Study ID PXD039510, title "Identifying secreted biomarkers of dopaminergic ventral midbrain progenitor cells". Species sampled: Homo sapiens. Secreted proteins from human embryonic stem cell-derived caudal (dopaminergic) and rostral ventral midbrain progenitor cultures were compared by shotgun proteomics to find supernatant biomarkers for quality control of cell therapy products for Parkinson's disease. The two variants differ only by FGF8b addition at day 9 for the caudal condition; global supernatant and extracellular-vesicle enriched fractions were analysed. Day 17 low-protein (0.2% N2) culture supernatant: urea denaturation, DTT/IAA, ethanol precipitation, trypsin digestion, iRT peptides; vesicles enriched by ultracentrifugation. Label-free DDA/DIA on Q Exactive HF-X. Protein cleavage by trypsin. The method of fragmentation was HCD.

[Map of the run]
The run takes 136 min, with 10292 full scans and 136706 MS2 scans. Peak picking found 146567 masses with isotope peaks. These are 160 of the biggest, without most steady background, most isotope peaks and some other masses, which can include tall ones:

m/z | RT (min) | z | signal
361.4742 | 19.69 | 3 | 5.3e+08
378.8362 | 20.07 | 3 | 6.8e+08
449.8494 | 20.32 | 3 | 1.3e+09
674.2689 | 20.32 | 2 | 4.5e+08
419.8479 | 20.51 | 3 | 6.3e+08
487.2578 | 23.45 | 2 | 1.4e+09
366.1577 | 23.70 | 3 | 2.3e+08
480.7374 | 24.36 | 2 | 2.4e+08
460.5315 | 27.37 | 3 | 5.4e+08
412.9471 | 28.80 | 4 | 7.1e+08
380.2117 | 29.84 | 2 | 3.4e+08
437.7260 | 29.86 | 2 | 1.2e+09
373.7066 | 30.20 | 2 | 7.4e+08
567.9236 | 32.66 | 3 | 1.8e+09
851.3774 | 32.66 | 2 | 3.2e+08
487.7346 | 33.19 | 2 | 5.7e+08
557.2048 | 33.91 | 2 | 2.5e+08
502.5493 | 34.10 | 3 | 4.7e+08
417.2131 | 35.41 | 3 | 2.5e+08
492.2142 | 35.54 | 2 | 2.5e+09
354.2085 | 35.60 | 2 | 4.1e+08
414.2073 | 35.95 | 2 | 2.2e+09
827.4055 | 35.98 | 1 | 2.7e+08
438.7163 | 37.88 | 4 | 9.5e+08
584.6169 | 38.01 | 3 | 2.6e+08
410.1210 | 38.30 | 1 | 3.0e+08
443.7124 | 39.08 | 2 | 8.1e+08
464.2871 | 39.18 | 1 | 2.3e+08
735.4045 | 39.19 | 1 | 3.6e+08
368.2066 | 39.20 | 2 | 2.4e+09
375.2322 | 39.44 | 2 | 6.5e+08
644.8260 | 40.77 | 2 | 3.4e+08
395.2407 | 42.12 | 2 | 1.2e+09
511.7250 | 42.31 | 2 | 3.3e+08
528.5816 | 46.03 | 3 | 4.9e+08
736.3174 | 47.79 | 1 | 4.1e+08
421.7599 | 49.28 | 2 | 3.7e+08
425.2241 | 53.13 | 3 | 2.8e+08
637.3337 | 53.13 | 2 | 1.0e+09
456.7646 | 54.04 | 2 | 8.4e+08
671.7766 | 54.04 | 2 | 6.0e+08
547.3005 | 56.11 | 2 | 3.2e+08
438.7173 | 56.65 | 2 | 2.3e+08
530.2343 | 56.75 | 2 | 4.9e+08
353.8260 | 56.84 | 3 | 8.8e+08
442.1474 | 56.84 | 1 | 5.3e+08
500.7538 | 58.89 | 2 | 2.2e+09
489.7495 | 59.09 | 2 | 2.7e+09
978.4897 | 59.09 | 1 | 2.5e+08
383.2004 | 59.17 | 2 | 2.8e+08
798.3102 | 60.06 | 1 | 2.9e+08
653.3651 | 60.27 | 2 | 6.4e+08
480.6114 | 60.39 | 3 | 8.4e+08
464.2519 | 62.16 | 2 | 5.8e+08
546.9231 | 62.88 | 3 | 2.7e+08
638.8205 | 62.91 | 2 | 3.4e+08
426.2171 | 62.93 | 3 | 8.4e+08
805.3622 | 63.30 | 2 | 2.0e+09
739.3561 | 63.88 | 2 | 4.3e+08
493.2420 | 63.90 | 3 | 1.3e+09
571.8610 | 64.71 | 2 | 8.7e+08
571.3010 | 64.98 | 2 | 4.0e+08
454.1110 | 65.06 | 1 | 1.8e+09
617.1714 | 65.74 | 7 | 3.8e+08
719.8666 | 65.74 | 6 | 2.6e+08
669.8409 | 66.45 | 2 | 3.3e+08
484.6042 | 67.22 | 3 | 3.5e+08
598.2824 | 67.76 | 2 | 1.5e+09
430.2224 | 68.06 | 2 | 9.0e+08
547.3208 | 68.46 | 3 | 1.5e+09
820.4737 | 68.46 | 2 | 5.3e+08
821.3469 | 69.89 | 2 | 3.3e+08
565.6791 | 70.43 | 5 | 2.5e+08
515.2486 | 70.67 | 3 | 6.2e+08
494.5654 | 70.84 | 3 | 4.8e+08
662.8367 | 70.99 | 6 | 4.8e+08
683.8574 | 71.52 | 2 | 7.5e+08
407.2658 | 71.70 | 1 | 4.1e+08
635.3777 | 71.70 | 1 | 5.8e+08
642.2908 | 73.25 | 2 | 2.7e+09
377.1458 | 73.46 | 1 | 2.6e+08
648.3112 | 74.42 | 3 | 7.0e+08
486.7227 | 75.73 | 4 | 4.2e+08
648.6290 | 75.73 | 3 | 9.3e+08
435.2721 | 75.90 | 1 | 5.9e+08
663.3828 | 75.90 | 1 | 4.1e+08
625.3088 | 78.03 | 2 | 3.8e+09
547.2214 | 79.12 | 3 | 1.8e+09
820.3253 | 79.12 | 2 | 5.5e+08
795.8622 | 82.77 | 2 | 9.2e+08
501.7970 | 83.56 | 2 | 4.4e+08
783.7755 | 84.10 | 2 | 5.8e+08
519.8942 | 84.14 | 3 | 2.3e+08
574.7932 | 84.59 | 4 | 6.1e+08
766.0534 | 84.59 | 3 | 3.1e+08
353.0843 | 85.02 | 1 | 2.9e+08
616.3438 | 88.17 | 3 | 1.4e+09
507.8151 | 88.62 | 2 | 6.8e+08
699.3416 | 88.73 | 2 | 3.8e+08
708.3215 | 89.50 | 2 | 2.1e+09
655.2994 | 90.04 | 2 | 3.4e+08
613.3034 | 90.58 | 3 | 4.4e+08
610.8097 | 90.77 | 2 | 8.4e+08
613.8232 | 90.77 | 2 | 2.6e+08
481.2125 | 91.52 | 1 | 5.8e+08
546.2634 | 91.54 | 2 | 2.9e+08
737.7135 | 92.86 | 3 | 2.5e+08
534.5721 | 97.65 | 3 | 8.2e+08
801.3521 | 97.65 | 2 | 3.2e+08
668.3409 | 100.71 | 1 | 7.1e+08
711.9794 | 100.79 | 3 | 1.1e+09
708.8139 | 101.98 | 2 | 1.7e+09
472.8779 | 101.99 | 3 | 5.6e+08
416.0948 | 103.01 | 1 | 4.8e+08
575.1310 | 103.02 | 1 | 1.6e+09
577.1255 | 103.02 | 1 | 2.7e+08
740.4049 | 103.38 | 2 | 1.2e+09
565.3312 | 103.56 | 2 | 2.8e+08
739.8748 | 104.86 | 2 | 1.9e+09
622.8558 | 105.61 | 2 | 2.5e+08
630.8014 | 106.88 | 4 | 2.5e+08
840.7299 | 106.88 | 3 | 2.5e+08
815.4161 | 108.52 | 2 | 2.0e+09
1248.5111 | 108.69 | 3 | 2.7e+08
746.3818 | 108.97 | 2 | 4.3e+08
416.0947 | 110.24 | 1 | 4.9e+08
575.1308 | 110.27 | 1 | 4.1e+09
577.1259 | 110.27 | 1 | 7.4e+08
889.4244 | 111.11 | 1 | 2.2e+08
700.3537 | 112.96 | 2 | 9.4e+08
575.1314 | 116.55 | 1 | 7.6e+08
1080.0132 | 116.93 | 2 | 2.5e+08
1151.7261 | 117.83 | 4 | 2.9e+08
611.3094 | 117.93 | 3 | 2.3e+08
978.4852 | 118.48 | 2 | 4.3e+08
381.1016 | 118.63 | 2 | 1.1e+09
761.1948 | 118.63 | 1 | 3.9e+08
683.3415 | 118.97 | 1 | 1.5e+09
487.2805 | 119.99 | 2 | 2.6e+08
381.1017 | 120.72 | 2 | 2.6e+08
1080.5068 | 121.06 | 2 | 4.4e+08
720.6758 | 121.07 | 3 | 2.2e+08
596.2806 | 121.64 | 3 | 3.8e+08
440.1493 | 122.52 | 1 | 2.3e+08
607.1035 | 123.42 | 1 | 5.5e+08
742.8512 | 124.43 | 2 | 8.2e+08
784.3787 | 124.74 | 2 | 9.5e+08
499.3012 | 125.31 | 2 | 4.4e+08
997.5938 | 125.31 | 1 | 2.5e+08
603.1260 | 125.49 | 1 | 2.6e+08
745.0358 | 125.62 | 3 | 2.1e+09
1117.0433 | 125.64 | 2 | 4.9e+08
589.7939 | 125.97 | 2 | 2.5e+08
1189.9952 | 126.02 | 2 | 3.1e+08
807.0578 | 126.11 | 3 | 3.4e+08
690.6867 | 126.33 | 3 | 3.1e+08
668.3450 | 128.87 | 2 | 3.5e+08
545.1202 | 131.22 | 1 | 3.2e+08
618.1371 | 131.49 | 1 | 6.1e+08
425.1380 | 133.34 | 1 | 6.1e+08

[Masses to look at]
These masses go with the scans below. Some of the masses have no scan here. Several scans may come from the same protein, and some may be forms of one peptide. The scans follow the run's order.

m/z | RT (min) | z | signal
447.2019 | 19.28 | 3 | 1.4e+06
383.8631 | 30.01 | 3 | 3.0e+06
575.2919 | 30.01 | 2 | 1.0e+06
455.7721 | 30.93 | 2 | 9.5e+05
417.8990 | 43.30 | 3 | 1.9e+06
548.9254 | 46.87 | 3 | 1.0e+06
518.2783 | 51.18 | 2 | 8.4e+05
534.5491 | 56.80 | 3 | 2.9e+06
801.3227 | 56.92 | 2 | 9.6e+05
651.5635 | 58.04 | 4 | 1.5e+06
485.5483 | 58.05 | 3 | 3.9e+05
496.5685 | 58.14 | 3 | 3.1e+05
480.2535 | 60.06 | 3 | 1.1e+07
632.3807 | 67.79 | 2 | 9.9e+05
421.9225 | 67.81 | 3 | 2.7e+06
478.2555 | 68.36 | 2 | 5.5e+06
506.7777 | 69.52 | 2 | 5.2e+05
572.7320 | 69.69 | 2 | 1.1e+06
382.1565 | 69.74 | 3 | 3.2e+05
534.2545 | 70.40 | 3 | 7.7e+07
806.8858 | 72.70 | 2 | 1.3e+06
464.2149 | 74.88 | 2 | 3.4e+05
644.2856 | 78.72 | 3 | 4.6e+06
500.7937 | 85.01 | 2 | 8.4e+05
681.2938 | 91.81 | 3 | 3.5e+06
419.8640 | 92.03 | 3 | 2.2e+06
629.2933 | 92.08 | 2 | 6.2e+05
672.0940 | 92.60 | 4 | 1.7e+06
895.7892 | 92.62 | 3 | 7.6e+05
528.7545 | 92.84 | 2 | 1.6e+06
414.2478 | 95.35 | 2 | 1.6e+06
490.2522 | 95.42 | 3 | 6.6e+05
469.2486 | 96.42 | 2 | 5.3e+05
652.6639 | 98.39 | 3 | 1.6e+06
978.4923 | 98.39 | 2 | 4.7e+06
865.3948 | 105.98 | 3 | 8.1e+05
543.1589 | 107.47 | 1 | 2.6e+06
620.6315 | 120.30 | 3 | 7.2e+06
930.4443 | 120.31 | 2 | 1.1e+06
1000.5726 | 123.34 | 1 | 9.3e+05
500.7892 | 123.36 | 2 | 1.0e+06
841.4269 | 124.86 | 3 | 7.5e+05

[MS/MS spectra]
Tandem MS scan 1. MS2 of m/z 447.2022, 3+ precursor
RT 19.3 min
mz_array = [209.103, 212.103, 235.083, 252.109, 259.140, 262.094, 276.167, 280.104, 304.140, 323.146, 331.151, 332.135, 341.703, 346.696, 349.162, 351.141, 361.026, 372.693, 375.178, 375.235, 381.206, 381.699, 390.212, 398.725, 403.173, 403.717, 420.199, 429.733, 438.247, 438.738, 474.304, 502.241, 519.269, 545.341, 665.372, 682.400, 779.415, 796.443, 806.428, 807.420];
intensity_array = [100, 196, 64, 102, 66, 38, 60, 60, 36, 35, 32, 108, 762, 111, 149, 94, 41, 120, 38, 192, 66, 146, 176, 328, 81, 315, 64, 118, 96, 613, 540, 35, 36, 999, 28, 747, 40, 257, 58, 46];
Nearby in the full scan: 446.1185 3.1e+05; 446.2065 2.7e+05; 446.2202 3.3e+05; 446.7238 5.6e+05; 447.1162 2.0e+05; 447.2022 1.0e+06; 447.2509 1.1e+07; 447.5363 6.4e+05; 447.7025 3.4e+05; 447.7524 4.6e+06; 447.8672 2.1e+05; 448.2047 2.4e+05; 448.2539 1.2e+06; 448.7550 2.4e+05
Marked peaks: none made
Candidate: none found

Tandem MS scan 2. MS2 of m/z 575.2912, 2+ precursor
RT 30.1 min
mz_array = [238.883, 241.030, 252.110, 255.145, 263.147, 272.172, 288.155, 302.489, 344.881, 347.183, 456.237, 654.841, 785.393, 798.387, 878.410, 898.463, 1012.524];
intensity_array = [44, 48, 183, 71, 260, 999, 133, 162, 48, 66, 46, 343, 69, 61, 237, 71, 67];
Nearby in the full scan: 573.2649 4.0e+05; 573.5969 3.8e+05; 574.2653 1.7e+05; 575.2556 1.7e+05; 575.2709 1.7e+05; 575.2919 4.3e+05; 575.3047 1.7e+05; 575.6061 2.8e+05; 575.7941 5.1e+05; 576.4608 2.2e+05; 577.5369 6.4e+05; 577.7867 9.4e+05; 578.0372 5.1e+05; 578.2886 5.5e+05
Marked peaks:
mz,ion
252.110,b2
255.145,y2-NH3
272.172,y2
347.183,b3-H2O
785.393,y8
878.410,b9
898.463,y9
1012.524,y10
Candidate: HNLGGNLGDPR - strong, 90%
Protein: Epithelial discoidin domain-containing receptor 1 (DDR1, Q08345)

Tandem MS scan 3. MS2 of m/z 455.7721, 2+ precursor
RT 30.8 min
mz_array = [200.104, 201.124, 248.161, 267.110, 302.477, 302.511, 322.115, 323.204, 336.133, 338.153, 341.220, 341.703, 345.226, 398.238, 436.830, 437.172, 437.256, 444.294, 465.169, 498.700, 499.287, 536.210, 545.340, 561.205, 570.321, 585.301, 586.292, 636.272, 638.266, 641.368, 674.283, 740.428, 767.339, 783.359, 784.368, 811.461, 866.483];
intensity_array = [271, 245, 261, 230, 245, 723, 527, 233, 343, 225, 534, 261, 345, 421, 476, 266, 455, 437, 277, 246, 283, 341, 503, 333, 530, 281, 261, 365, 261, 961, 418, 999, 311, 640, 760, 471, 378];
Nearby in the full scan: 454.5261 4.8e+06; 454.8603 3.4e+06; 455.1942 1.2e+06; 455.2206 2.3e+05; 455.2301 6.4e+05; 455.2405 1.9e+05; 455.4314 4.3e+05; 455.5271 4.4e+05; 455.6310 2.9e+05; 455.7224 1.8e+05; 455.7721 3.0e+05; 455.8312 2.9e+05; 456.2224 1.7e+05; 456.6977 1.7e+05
Marked peaks:
mz,ion
323.204,b4-H2O
341.220,b4
398.238,y4
499.287,y5
570.321,b7
641.368,y7
740.428,y8
811.461,y9
Candidate: VAVAATGPPK - very strong, 99%
Protein: Immunoglobulin superfamily containing leucine-rich repeat protein 2 (ISLR2, Q6UXK2)

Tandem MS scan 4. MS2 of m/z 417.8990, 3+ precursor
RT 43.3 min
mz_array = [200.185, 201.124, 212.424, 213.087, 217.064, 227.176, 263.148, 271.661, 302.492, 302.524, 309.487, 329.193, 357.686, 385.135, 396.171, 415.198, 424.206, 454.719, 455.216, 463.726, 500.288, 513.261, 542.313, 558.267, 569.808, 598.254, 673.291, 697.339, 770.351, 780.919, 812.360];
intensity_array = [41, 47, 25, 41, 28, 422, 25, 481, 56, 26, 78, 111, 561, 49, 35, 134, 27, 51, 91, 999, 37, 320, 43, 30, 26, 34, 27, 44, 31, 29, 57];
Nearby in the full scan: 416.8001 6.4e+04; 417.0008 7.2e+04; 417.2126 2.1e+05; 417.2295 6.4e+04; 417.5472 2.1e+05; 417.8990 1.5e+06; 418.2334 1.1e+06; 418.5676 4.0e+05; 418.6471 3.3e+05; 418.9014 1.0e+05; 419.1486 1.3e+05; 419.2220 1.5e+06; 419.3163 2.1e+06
Marked peaks:
mz,ion
213.087,PD internal
227.176,b2
263.148,y5-NH3^2
271.661,y5^2
309.487,y9^3
329.193,y3
357.686,y7^2
385.135,PDGD internal
415.198,y8^2
454.719,y9-H2O^2
455.216,y9-NH3^2
463.726,y9^2
513.261,y10^2
542.313,y5
598.254,PDGDGR internal
697.339,y7-NH3
812.360,y8-NH3
Candidate: LLVPDGDGRPGR - very strong, 99%
Protein: Meteorin-like protein (METRNL, Q641Q3)

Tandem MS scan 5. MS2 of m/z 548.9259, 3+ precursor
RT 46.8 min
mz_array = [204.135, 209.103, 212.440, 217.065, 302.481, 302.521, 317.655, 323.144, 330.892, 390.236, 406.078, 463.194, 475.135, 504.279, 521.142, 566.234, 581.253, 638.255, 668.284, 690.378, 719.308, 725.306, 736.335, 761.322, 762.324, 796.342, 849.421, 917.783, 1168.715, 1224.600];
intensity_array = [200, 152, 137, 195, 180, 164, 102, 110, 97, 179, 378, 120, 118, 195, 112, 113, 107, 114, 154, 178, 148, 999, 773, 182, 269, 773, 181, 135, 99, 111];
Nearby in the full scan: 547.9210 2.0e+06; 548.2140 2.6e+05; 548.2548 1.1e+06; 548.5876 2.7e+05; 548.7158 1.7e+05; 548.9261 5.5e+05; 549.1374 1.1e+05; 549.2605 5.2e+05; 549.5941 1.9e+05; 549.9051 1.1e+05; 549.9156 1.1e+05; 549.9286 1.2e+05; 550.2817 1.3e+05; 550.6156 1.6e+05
Marked peaks:
mz,ion
209.103,b2
323.144,b3
566.234,b5
581.253,y4
668.284,y5
719.308,b7-NH3
725.306,y6
736.335,b7
796.342,y7
849.421,b8
Candidate: AHNQDLGLAGSC(cys)LAR - strong, 85%
Protein: Collagen alpha-2(IV) chain (COL4A2, P08572)

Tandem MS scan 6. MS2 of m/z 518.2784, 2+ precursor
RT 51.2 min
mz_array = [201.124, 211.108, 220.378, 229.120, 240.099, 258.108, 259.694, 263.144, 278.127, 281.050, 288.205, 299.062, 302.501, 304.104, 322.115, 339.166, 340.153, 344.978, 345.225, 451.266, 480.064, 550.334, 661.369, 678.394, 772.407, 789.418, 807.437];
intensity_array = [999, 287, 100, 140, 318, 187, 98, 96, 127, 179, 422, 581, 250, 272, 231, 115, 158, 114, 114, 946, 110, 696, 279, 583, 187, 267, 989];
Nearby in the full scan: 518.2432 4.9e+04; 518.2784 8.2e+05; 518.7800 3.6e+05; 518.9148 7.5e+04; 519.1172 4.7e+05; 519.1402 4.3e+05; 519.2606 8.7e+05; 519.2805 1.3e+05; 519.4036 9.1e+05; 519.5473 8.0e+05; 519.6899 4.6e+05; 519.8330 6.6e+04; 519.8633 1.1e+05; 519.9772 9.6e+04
Marked peaks:
mz,ion
201.124,a2
211.108,b2-H2O
229.120,b2
240.099,EQ-H2O internal
258.108,EQ internal
288.205,y2
340.153,b3-H2O
451.266,y3
550.334,y4
661.369,y5-NH3
678.394,y5
789.418,y6-H2O
807.437,y6
Candidate: EVEQVYLR - very strong, 99%
Protein: Meteorin-like protein (METRNL, Q641Q3)

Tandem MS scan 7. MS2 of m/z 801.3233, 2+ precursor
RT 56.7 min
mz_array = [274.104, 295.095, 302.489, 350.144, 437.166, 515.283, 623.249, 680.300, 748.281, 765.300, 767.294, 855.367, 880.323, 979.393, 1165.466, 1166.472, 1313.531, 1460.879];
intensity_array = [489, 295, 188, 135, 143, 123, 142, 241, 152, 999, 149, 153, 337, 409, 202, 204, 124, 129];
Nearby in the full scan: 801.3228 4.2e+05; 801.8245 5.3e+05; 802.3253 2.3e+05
Marked peaks:
mz,ion
274.104,b3
437.166,b4
623.249,b5
748.281,y6-NH3
765.300,y6
880.323,y7
979.393,y8
1165.466,y9
1166.472,y9 iso1
Candidate: SGEYWVDPNQGC(cys)K - very weak, 35%
Protein: Collagen alpha-1(III) chain (COL3A1, P02461), if the peptide is right

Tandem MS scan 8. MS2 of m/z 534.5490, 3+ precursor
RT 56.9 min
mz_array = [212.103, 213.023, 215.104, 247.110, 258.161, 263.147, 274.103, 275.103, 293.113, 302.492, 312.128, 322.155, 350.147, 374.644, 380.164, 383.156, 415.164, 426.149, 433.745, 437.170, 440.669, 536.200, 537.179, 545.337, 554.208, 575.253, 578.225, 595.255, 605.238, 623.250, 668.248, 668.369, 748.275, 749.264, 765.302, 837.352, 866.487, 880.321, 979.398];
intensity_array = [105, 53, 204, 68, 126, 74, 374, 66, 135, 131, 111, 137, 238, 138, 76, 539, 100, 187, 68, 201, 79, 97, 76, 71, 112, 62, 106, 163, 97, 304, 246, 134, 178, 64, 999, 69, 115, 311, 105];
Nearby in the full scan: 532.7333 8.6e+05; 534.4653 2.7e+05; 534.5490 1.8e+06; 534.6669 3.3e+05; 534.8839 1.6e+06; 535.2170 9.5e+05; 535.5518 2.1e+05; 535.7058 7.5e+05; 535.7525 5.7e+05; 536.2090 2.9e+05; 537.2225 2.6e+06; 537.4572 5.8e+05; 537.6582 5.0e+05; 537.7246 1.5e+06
Marked peaks:
mz,ion
212.103,PN internal
215.104,VD internal
274.103,b3
275.103,EY-H2O internal
293.113,EY internal
374.644,y6-NH3^2
383.156,y6^2
426.149,y3
437.170,b4
440.669,y7^2
536.200,y4-H2O
537.179,y4-NH3
554.208,y4
595.255,a5
605.238,b5-H2O
623.250,b5
668.248,y5
748.275,y6-NH3
765.302,y6
837.352,b7
880.321,y7
979.398,y8
Candidate: SGEYWVDPNQGC(cys)K - strong, 90%
Protein: Collagen alpha-1(III) chain (COL3A1, P02461)

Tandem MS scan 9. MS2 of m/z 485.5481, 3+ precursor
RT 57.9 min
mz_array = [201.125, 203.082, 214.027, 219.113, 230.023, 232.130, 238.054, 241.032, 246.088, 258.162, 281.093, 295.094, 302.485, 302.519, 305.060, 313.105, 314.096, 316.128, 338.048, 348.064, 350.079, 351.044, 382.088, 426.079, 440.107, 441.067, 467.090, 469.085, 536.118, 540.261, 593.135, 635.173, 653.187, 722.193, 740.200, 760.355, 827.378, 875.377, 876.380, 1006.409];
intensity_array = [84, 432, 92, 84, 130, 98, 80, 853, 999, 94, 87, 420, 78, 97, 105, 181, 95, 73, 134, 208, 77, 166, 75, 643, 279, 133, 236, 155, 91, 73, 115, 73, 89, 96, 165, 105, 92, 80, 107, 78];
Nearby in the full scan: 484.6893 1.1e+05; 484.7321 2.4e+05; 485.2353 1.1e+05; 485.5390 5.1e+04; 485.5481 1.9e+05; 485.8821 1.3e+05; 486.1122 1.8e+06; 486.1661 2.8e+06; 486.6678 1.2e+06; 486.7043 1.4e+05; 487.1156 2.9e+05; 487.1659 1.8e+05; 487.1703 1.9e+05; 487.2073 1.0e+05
Marked peaks:
mz,ion
258.162,a2
540.261,y4
760.355,y6
875.377,y7
1006.409,y8
Candidate: VWYMDGYHNNR - strong, 90%
Protein: Noelin (OLFM1, Q99784)

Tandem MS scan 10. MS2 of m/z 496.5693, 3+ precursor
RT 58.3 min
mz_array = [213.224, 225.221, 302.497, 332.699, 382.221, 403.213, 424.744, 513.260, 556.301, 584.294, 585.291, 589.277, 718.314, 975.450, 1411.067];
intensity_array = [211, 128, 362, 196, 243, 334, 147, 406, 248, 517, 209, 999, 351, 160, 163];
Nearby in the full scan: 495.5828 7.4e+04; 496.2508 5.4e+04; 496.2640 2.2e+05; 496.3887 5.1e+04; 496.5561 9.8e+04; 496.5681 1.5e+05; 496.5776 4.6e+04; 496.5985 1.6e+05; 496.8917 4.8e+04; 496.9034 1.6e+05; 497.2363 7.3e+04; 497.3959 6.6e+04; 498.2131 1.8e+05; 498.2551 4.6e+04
Marked peaks:
mz,ion
382.221,b4
403.213,y3
513.260,b5
556.301,a6
584.294,b6
589.277,y5
718.314,y6
Candidate: RGPAMAWEGEPMR - very strong, 99%
Protein: Epithelial discoidin domain-containing receptor 1 (DDR1, Q08345)

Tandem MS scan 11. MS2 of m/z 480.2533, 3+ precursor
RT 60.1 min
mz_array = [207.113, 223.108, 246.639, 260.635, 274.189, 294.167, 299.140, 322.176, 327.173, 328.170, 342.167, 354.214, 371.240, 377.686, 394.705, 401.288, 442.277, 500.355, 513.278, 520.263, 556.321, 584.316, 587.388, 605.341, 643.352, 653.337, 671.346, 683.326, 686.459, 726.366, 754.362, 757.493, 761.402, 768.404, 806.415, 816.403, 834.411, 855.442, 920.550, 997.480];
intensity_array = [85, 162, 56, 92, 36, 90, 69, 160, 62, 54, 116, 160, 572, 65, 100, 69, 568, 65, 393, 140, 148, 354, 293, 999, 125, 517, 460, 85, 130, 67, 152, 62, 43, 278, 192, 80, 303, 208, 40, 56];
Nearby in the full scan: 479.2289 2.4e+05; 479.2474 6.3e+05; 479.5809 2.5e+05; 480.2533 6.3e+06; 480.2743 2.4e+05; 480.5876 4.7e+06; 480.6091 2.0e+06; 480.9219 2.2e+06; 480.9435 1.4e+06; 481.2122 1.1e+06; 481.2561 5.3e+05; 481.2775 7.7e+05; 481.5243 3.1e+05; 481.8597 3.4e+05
Marked peaks: none made
Candidate: none found
A peptide near this m/z would explain some peaks: RHPEYAVSVLLR, charge 3, m/z 480.61; its peaks: b2 294.167, y3 401.288, y4 500.355, b4 520.263, y5 587.388, b5 683.326, y6 686.459, b6 754.362, y7 757.493, y8 920.550

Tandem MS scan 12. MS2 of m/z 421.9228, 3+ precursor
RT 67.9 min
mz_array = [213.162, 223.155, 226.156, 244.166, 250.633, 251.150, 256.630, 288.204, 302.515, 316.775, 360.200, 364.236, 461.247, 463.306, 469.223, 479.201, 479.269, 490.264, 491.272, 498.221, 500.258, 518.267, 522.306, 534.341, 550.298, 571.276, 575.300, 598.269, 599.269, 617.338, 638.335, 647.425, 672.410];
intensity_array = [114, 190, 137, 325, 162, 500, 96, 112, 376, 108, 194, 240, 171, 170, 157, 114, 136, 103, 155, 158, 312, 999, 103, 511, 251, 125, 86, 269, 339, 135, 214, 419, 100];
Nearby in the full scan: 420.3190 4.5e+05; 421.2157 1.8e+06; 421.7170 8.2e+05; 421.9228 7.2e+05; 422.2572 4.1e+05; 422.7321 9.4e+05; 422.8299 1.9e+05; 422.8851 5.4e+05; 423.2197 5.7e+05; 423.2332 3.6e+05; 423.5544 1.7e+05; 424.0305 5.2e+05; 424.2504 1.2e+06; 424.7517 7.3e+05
Marked peaks:
mz,ion
213.162,LV internal
223.155,a2
250.633,y5-H2O^2
251.150,b2
360.200,y3
364.236,b3
461.247,y4
463.306,b4
500.258,y5-H2O
518.267,y5
534.341,b5
617.338,y6
647.425,b6
Candidate: LHLVALVGTQGR - very strong, 99%
Protein: Epithelial discoidin domain-containing receptor 1 (DDR1, Q08345)

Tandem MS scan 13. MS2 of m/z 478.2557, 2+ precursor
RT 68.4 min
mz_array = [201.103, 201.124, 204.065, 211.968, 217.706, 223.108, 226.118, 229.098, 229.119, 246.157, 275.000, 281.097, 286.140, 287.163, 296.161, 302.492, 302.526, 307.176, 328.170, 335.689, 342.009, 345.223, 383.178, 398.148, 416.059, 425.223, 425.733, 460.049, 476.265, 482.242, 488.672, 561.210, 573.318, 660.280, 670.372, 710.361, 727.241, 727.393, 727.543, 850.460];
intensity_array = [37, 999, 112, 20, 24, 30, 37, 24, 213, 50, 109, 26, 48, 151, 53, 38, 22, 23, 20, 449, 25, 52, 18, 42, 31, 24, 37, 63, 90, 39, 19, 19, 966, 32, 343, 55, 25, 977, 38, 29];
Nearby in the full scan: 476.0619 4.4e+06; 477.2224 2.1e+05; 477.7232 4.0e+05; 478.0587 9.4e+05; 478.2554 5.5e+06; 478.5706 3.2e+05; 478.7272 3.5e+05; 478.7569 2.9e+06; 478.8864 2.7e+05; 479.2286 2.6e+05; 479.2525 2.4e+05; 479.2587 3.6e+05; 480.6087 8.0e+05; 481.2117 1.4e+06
Marked peaks:
mz,ion
201.124,a2
229.119,b2
246.157,y2
286.140,b3
287.163,y5^2
328.170,PMV internal
335.689,y6^2
345.223,y3
383.178,GPPM internal
425.223,PPMV internal
476.265,y4
573.318,y5
670.372,y6
710.361,b7
727.393,y7
Candidate: DLGPPMVAR - very strong, 99%
Protein: Epithelial discoidin domain-containing receptor 1 (DDR1, Q08345)

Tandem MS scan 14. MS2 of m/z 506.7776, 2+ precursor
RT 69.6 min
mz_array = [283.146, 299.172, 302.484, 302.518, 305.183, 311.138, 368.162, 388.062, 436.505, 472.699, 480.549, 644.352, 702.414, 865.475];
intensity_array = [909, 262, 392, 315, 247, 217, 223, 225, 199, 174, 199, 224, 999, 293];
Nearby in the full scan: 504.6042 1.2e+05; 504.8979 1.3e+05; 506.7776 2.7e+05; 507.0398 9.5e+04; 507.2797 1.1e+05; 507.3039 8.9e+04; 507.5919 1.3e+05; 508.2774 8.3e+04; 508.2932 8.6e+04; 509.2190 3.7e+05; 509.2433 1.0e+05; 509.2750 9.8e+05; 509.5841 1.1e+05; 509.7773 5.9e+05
Marked peaks:
mz,ion
283.146,a2
299.172,GLQ internal
305.183,y3
311.138,b2
368.162,b3
702.414,y7
865.475,y8
Candidate: FYGLQVTGK - very strong, 99%
Protein: Matrix metalloproteinase-14 (MMP14, P50281)

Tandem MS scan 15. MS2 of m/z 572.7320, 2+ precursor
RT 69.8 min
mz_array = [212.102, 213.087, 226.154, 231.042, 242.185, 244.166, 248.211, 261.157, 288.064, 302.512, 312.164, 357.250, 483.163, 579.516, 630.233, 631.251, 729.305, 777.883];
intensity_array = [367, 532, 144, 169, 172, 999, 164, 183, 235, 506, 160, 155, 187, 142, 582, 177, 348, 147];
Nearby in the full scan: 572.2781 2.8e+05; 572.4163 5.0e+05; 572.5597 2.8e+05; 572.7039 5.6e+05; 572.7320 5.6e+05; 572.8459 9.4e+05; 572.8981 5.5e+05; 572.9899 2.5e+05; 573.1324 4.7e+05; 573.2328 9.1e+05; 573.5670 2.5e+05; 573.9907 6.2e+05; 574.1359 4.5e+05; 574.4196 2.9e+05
Marked peaks:
mz,ion
261.157,y3
483.163,y4
630.233,y5
729.305,y6
Candidate: DNWVFC(cys)GGK - strong, 90%
Protein: Protein FAM3C (FAM3C, Q92520)

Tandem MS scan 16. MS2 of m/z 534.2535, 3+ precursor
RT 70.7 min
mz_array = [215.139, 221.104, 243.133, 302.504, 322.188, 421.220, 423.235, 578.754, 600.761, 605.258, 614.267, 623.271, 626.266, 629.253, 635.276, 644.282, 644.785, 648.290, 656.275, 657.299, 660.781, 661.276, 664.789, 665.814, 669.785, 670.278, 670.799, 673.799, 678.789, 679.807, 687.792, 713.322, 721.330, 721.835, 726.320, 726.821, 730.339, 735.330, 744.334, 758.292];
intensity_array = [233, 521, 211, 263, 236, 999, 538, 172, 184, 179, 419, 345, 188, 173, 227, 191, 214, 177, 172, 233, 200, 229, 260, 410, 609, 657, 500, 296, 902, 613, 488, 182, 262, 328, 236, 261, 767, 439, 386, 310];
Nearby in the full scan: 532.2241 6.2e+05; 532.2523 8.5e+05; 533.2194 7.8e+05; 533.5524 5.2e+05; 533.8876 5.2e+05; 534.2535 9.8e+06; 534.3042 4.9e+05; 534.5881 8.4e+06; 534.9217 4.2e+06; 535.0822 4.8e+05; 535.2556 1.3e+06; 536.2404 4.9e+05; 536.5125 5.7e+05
Marked peaks: none made
Candidate: no reliable match

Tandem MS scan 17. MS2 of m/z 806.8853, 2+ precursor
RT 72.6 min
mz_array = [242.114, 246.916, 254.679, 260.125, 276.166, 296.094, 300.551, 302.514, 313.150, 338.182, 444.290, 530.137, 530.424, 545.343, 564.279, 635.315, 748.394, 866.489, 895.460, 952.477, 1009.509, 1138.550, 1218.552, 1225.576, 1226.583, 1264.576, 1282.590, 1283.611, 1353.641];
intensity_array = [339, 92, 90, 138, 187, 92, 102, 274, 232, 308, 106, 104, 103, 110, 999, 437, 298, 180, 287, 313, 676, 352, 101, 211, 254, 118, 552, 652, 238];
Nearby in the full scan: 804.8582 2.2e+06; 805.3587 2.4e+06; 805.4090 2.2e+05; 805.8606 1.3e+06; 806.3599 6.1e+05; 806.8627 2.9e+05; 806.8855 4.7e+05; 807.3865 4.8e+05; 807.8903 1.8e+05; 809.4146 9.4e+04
Marked peaks:
mz,ion
242.114,b3-H2O
260.125,b3
313.150,b4-H2O
338.182,y2
564.279,y4
635.315,y5
748.394,y6
895.460,y7
952.477,y8
1009.509,y9
1138.550,y10
1225.576,y11
1226.583,y11 iso1
1264.576,y12-H2O
1282.590,y12
1353.641,y13
Candidate: SATAGSEGGFLAPEYR - very strong, 99%
Protein: Fibrillin-2 (FBN2, P35556)

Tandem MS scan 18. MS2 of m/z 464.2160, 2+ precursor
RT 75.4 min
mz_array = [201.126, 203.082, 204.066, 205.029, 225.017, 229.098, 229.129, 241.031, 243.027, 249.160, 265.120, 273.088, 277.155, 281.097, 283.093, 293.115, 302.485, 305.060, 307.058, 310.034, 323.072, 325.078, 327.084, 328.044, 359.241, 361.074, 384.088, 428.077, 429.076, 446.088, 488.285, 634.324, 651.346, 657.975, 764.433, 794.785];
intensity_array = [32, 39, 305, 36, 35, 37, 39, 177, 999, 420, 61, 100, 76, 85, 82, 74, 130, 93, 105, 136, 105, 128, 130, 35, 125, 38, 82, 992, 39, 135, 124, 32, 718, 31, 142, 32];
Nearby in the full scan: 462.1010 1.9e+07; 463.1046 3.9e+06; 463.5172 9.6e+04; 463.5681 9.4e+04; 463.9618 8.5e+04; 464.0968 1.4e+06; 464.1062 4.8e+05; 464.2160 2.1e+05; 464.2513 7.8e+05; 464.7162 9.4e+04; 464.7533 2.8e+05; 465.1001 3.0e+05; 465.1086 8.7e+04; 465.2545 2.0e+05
Marked peaks: none made
Candidate: no peptide assigned

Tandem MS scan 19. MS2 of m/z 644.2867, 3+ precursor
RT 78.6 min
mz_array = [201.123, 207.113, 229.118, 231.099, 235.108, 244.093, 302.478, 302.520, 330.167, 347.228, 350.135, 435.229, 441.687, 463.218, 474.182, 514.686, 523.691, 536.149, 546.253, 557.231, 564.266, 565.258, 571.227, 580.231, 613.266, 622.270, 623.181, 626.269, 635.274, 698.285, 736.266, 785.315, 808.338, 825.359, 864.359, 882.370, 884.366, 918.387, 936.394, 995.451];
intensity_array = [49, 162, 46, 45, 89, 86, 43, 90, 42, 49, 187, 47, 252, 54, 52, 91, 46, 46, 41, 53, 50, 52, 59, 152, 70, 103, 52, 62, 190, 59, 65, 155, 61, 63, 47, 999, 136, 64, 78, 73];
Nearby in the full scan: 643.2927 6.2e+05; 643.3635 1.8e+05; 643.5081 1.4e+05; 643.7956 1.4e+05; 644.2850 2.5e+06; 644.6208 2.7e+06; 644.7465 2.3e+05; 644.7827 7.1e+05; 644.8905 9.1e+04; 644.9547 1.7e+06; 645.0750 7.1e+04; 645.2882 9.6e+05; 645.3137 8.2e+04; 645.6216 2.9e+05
Marked peaks:
mz,ion
201.123,SL internal
207.113,a2
229.118,DL internal
231.099,TE internal
235.108,b2
244.093,DQ internal
330.167,DLT internal
347.228,y3
350.135,b3
441.687,y7^2
463.218,b4
474.182,TEDQ internal
536.149,PSC(cys)E internal
546.253,b5-H2O
564.266,b5
623.181,PSC(cys)ES internal
698.285,y5
736.266,PSC(cys)ESL internal
785.315,y6
808.338,b7
864.359,y7-H2O
882.370,y7
918.387,b8-H2O
936.394,b8
995.451,y8
Candidate: YADLTEDQLPSC(cys)ESLK - strong, 85%
Protein: Phosphoglycerate mutase 1 (PGAM1, P18669)

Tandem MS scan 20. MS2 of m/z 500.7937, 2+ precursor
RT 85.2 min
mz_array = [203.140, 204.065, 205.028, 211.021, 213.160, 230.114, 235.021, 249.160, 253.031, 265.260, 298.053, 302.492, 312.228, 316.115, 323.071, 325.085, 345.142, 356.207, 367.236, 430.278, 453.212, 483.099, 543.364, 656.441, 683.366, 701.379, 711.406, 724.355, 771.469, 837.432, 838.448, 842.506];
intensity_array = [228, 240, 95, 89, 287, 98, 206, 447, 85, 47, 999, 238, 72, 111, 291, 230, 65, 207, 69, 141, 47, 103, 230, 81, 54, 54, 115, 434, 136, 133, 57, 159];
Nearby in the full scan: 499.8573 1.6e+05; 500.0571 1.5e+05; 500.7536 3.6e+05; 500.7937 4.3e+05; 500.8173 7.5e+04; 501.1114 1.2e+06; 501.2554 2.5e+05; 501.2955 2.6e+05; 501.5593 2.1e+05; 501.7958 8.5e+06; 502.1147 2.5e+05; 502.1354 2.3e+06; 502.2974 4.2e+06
Marked peaks:
mz,ion
230.114,b3
345.142,b4
430.278,y4
543.364,y5
656.441,y6
771.469,y7
842.506,y8
Candidate: SAADIIALAR - very strong, 99%
Protein: Dihydropyrimidinase-related protein 1 (CRMP1, Q14194)

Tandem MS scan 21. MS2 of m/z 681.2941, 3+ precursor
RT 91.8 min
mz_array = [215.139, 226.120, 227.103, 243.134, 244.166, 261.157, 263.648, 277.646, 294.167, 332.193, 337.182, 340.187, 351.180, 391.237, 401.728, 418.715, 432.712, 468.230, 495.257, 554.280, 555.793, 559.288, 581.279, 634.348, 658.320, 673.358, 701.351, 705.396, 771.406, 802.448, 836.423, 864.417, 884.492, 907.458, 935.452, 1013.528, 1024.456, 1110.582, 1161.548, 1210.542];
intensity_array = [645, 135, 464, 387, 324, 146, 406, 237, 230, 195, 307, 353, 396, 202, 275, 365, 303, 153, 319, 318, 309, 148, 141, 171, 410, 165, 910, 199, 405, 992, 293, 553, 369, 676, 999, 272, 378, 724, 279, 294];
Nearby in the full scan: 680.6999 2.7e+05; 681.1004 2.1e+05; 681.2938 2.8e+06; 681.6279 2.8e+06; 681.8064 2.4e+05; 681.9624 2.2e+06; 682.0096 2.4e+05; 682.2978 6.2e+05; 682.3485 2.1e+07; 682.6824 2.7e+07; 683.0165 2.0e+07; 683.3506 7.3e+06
Marked peaks:
mz,ion
215.139,a2
226.120,PAG internal
243.134,b2
244.166,y2
391.237,y3
401.728,y8^2
559.288,PAGSVF internal
705.396,y7
802.448,y8
1024.456,y9
1210.542,y10
Candidate: LESSDGDGAWC(cys)PAGSVFPK - weak, 40%
Protein: Epithelial discoidin domain-containing receptor 1 (DDR1, Q08345), if the peptide is right

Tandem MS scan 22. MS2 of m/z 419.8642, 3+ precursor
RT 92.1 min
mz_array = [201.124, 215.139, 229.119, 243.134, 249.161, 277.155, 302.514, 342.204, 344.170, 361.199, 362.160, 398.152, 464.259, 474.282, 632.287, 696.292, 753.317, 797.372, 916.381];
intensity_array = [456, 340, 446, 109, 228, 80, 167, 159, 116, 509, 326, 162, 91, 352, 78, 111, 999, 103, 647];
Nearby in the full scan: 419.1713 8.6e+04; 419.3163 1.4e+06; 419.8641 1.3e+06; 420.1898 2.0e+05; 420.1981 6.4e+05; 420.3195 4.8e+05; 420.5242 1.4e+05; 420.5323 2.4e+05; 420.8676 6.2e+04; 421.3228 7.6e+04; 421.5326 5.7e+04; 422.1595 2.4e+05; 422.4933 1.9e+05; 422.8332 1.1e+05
Marked peaks:
mz,ion
201.124,a2
215.139,EL-CO internal
229.119,b2
243.134,EL internal
249.161,LY-CO internal
277.155,LY internal
342.204,b3
344.170,y2-NH3
361.199,y2
474.282,y3
696.292,y4
753.317,y5
916.381,y6
Candidate: VELYGC(cys)LWR - strong, 90%
Protein: Epithelial discoidin domain-containing receptor 1 (DDR1, Q08345)

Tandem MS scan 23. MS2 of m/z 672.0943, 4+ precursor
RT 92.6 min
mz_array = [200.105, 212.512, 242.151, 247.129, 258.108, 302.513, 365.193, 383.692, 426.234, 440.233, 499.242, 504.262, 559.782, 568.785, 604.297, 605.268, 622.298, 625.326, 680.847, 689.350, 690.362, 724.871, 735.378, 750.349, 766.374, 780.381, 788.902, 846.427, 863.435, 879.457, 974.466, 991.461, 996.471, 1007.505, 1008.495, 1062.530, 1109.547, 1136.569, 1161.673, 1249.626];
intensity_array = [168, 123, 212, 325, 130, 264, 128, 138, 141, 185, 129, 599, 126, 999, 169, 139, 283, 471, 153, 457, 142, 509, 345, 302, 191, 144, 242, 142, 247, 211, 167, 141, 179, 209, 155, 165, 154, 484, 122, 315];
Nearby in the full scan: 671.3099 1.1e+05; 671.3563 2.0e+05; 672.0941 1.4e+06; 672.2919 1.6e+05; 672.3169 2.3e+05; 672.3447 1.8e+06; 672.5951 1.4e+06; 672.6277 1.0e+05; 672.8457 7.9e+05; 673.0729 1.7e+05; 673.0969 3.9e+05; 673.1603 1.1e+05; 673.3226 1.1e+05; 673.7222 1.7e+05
Marked peaks:
mz,ion
200.105,QA internal
242.151,IQ internal
247.129,y2
258.108,QE internal
365.193,QHV internal
383.692,b6^2
440.233,b7^2
504.262,b8^2
559.782,b9-H2O^2
568.785,b9^2
625.326,b10^2
680.847,b11-NH3^2
689.350,b11^2
724.871,b12^2
766.374,b6
780.381,b13-NH3^2
788.902,b13^2
879.457,b7
996.471,y8
1007.505,b8
1109.547,y9
1136.569,b9
1249.626,b10
Candidate: KLHEEEIQELQAQIQEQHVQID - strong, 90%
Protein: Vimentin (VIM, P08670)

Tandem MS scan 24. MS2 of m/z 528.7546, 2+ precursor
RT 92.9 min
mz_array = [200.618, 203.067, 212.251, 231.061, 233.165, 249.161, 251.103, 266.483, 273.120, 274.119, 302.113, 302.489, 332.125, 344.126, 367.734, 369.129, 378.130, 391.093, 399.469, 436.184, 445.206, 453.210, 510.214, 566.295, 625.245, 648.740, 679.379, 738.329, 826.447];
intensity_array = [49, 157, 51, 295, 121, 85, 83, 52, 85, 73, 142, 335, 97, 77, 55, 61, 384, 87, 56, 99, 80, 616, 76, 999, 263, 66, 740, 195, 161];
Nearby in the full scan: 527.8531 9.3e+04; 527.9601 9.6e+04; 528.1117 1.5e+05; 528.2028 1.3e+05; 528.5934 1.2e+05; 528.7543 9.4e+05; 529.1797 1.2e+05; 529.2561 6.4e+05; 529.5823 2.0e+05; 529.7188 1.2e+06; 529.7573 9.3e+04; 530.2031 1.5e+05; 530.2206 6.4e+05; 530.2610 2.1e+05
Marked peaks:
mz,ion
203.067,a2
231.061,b2
273.120,y2-NH3
378.130,b3
436.184,y3-NH3
453.210,y3
566.295,y4
679.379,y5
826.447,y6
Candidate: DDFLIYDR - very strong, 99%
Protein: Selenoprotein P (SELENOP, P49908)

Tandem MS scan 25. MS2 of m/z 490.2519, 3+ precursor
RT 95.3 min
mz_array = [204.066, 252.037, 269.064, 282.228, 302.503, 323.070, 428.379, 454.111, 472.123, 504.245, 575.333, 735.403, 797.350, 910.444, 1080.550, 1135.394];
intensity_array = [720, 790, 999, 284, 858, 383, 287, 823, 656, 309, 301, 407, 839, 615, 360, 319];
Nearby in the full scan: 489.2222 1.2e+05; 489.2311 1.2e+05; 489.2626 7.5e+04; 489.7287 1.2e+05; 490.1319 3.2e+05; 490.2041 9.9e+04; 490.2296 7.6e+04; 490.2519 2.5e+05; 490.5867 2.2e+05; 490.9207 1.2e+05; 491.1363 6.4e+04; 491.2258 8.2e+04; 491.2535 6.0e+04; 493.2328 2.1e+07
Marked peaks:
mz,ion
575.333,y5
797.350,y6
910.444,y7
1080.550,y9
Candidate: LSSTGLIC(cys)IDSLK - weak, 40%
Protein: Fibrillin-2 (FBN2, P35556), if the peptide is right

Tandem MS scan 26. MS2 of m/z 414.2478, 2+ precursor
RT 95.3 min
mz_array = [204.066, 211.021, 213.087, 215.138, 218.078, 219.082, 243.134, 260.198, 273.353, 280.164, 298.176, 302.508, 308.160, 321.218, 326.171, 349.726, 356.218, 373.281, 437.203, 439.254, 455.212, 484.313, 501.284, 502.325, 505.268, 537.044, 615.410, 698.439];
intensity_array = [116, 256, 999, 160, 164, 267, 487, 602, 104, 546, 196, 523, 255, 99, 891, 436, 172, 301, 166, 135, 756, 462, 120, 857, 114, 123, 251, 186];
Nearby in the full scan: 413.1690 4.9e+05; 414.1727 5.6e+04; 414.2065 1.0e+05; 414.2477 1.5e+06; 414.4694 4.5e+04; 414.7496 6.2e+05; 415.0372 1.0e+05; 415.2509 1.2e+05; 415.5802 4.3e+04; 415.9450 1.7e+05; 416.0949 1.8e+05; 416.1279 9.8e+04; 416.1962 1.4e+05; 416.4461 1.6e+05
Marked peaks:
mz,ion
213.087,b2
215.138,TI internal
243.134,IE internal
260.198,y2
298.176,a3
308.160,b3-H2O
326.171,b3
349.726,y6-H2O^2
356.218,IEL internal
373.281,y3
437.203,b4-H2O
455.212,b4
484.313,y4-H2O
502.325,y4
615.410,y5
698.439,y6-H2O
Candidate: (pyro)-QTIELLK - weak, 50%; else (pyro)-QTLEILK - weak, 50%
Protein: Dynein axonemal heavy chain 17 (DNAH17, Q9UFH2) (or a close relative)

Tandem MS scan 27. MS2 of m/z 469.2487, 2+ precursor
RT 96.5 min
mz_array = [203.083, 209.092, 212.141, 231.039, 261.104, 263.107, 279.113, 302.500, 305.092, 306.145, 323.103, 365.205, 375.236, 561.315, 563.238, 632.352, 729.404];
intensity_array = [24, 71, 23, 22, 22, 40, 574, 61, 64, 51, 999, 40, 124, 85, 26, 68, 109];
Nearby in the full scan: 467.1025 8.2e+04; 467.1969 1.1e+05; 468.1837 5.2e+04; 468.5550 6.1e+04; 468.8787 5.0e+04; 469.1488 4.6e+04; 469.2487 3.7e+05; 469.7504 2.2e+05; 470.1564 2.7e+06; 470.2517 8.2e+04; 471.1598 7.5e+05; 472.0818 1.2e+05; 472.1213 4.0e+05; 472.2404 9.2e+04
Marked peaks:
mz,ion
209.092,b2
306.145,b3
365.205,y6^2
375.236,y3
561.315,y4
632.352,y5
729.404,y6
Candidate: (pyro)-QPPAWSIR - very strong, 99%
Protein: Selenoprotein P (SELENOP, P49908)

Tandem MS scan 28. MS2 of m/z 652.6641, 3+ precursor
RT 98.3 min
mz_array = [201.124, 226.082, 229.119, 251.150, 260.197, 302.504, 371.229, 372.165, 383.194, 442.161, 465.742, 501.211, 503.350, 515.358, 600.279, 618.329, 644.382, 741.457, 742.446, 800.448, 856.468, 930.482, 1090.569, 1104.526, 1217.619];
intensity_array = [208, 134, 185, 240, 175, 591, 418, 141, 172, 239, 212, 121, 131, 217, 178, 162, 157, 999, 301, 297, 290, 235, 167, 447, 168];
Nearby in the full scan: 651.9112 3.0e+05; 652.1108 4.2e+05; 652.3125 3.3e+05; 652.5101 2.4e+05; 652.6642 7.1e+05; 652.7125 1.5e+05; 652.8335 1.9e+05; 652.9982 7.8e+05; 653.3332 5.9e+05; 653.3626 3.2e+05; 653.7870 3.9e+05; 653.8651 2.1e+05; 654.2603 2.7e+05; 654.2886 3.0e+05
Marked peaks:
mz,ion
260.197,y2
371.229,y7^2
372.165,b3
383.194,PEGV internal
501.211,b4
515.358,y5
600.279,b5
741.457,y7
856.468,y8
Candidate: WGQEVISGNEDPEGVVLK - strong, 90%
Protein: Epithelial discoidin domain-containing receptor 1 (DDR1, Q08345)

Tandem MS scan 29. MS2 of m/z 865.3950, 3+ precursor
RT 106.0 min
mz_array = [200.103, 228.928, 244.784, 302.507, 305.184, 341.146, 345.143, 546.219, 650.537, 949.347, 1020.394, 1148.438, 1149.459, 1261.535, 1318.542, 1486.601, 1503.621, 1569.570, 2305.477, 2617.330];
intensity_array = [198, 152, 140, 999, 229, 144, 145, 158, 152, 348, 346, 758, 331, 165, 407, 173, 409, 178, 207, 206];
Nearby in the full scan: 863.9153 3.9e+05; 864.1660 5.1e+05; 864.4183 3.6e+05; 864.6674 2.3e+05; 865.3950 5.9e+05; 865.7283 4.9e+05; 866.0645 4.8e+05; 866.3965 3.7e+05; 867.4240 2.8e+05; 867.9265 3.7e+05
Marked peaks:
mz,ion
200.103,b2
305.184,y3
546.219,y10^2
949.347,y8
1020.394,y9
1148.438,y11
1261.535,y12
1318.542,y13
1486.601,y15-NH3
1503.621,y15
Candidate: QAFTDVATGSLGQGLGAAC(cys)GMAYTGK - very weak, 35%
Protein: Transketolase (TKT, P29401), if the peptide is right

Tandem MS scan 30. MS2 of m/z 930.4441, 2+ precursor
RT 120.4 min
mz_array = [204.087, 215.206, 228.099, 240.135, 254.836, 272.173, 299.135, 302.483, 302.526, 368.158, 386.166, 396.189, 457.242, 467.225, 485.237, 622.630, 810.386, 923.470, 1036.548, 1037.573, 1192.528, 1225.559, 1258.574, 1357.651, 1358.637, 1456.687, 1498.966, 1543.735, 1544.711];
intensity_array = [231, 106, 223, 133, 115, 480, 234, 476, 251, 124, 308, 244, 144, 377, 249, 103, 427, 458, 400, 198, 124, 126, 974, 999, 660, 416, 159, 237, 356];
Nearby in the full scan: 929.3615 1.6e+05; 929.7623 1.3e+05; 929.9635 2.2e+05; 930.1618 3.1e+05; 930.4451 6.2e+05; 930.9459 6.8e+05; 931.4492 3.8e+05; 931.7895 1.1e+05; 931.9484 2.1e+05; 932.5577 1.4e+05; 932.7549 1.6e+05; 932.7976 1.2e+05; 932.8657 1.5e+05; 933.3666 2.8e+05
Marked peaks:
mz,ion
228.099,b3-H2O
272.173,y2
299.135,b4-H2O
386.166,b5-H2O
485.237,b6-H2O
810.386,y6
923.470,y7
1036.548,y8
1258.574,y9
1357.651,y10
1456.687,y11
1543.735,y12
Candidate: SGTASVVC(cys)LLNNFYPR - strong, 90%
Protein: Immunoglobulin kappa light chain (P0DOX7) (or a close relative)

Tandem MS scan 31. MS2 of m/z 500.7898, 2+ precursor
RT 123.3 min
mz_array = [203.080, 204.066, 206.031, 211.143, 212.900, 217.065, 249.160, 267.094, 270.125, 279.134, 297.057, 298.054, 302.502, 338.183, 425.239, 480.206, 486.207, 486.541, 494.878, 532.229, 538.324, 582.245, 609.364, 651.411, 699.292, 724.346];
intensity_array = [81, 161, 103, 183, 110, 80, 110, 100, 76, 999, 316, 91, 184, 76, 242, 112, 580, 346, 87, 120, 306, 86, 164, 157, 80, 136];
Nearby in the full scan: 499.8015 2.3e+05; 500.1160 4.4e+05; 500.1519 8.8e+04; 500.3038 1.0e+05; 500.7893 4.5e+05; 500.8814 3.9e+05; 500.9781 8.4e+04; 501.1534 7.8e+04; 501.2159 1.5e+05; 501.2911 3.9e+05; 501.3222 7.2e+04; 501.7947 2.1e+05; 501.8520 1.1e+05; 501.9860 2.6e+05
Marked peaks:
mz,ion
211.143,b2
279.134,y2
425.239,PIVD internal
538.324,b5
609.364,PIVDIA internal
651.411,b6
Candidate: LPIVDIAPY - very strong, 99%
Protein: Collagen alpha-1(III) chain (COL3A1, P02461)

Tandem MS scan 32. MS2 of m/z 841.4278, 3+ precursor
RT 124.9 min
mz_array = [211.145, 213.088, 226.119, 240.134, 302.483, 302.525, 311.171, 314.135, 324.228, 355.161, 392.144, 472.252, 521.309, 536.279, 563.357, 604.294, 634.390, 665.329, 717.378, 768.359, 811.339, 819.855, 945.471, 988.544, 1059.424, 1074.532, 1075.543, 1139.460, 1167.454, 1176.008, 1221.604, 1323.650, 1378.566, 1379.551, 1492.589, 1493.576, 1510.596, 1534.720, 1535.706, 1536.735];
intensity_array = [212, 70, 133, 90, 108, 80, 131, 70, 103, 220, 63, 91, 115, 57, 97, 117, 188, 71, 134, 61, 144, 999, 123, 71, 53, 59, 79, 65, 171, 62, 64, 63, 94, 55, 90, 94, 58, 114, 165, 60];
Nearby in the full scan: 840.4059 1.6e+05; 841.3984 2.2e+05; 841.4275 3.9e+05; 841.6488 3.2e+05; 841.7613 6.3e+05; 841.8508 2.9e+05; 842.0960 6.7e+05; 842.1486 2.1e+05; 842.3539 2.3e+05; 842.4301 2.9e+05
Marked peaks:
mz,ion
211.145,b2
240.134,PAA internal
311.171,PAAA internal
314.135,PDT internal
324.228,b3
355.161,PQE internal
392.144,FED internal
536.279,PAAAPQ internal
563.357,b6
604.294,y5
634.390,b7
717.378,y6
988.544,b10
1074.532,y9
1221.604,y10
1534.720,y13
Candidate: PLIPAAAPQEPDTFEDIINDVEK - strong, 90%
Protein: Aromatic-L-amino-acid decarboxylase (DDC, P20711)

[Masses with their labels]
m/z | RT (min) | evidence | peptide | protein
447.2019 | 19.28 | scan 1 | unknown | -
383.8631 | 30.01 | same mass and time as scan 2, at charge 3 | HNLGGNLGDPR | DDR1
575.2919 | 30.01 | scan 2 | HNLGGNLGDPR | DDR1
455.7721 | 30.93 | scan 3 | VAVAATGPPK | ISLR2
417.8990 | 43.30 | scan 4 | LLVPDGDGRPGR | METRNL
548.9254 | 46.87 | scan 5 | AHNQDLGLAGSC(cys)LAR | COL4A2
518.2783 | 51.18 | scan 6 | EVEQVYLR | METRNL
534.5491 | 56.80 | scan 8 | SGEYWVDPNQGC(cys)K | COL3A1
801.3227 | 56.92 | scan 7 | SGEYWVDPNQGC(cys)K (only a guess) | COL3A1, if the peptide is right
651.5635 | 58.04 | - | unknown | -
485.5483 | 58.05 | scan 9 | VWYMDGYHNNR | OLFM1
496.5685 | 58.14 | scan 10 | RGPAMAWEGEPMR | DDR1
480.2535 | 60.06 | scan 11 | unknown | -
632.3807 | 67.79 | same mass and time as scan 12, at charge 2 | LHLVALVGTQGR | DDR1
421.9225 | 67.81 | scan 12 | LHLVALVGTQGR | DDR1
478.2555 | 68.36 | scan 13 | DLGPPMVAR | DDR1
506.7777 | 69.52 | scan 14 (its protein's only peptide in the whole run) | FYGLQVTGK | MMP14 (rests on one peptide)
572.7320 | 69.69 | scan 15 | DNWVFC(cys)GGK | FAM3C
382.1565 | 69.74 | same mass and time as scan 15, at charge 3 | DNWVFC(cys)GGK | FAM3C
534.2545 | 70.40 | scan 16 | unknown | -
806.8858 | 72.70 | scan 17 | SATAGSEGGFLAPEYR | FBN2
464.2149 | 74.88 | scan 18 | unknown | -
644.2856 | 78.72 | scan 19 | YADLTEDQLPSC(cys)ESLK | PGAM1
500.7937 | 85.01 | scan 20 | SAADIIALAR | CRMP1
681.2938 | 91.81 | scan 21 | LESSDGDGAWC(cys)PAGSVFPK (only a guess) | DDR1, if the peptide is right
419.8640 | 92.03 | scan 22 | VELYGC(cys)LWR | DDR1
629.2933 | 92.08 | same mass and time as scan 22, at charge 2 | VELYGC(cys)LWR | DDR1
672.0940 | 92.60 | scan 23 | KLHEEEIQELQAQIQEQHVQID | VIM
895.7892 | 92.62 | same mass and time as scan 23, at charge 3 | KLHEEEIQELQAQIQEQHVQID | VIM
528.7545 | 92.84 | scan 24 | DDFLIYDR | SELENOP
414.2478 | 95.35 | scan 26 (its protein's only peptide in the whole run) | (pyro)-QTIELLK (I or L uncertain) | DNAH17 (or a close relative) (rests on one peptide)
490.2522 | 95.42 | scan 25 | LSSTGLIC(cys)IDSLK (only a guess) | FBN2, if the peptide is right
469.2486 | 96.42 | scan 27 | (pyro)-QPPAWSIR | SELENOP
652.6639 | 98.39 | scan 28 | WGQEVISGNEDPEGVVLK | DDR1
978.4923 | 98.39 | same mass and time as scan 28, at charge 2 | WGQEVISGNEDPEGVVLK | DDR1
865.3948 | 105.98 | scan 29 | QAFTDVATGSLGQGLGAAC(cys)GMAYTGK (only a guess) | TKT, if the peptide is right
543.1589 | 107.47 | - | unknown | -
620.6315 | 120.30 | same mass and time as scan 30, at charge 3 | SGTASVVC(cys)LLNNFYPR | Immunoglobulin kappa light chain (P0DOX7) (or a close relative)
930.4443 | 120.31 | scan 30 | SGTASVVC(cys)LLNNFYPR | Immunoglobulin kappa light chain (P0DOX7) (or a close relative)
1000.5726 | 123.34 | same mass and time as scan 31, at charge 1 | LPIVDIAPY | COL3A1
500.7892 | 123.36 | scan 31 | LPIVDIAPY | COL3A1
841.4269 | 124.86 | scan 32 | PLIPAAAPQEPDTFEDIINDVEK | DDC

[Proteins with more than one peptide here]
- Scans 2, 10, 12, 13, 22 and 28: 6 peptides of Epithelial discoidin domain-containing receptor 1 (DDR1, Q08345). These scans cover residues 94-105, 136-162, 180-188 and 307-330 of its 913 residues. Scan 21 may belong here too.
- Scans 4 and 6: 2 peptides of Meteorin-like protein (METRNL, Q641Q3). These scans cover residues 67-74 and 129-140 of its 311 residues.
- Scans 8 and 31: 2 peptides of Collagen alpha-1(III) chain (COL3A1, P02461). These scans cover residues 1274-1286 and 1439-1447 of its 1466 residues. Scan 7 may belong here too.
- Scans 24 and 27: 2 peptides of Selenoprotein P (SELENOP, P49908). These scans cover residues 30-37 and 132-139 of its 381 residues.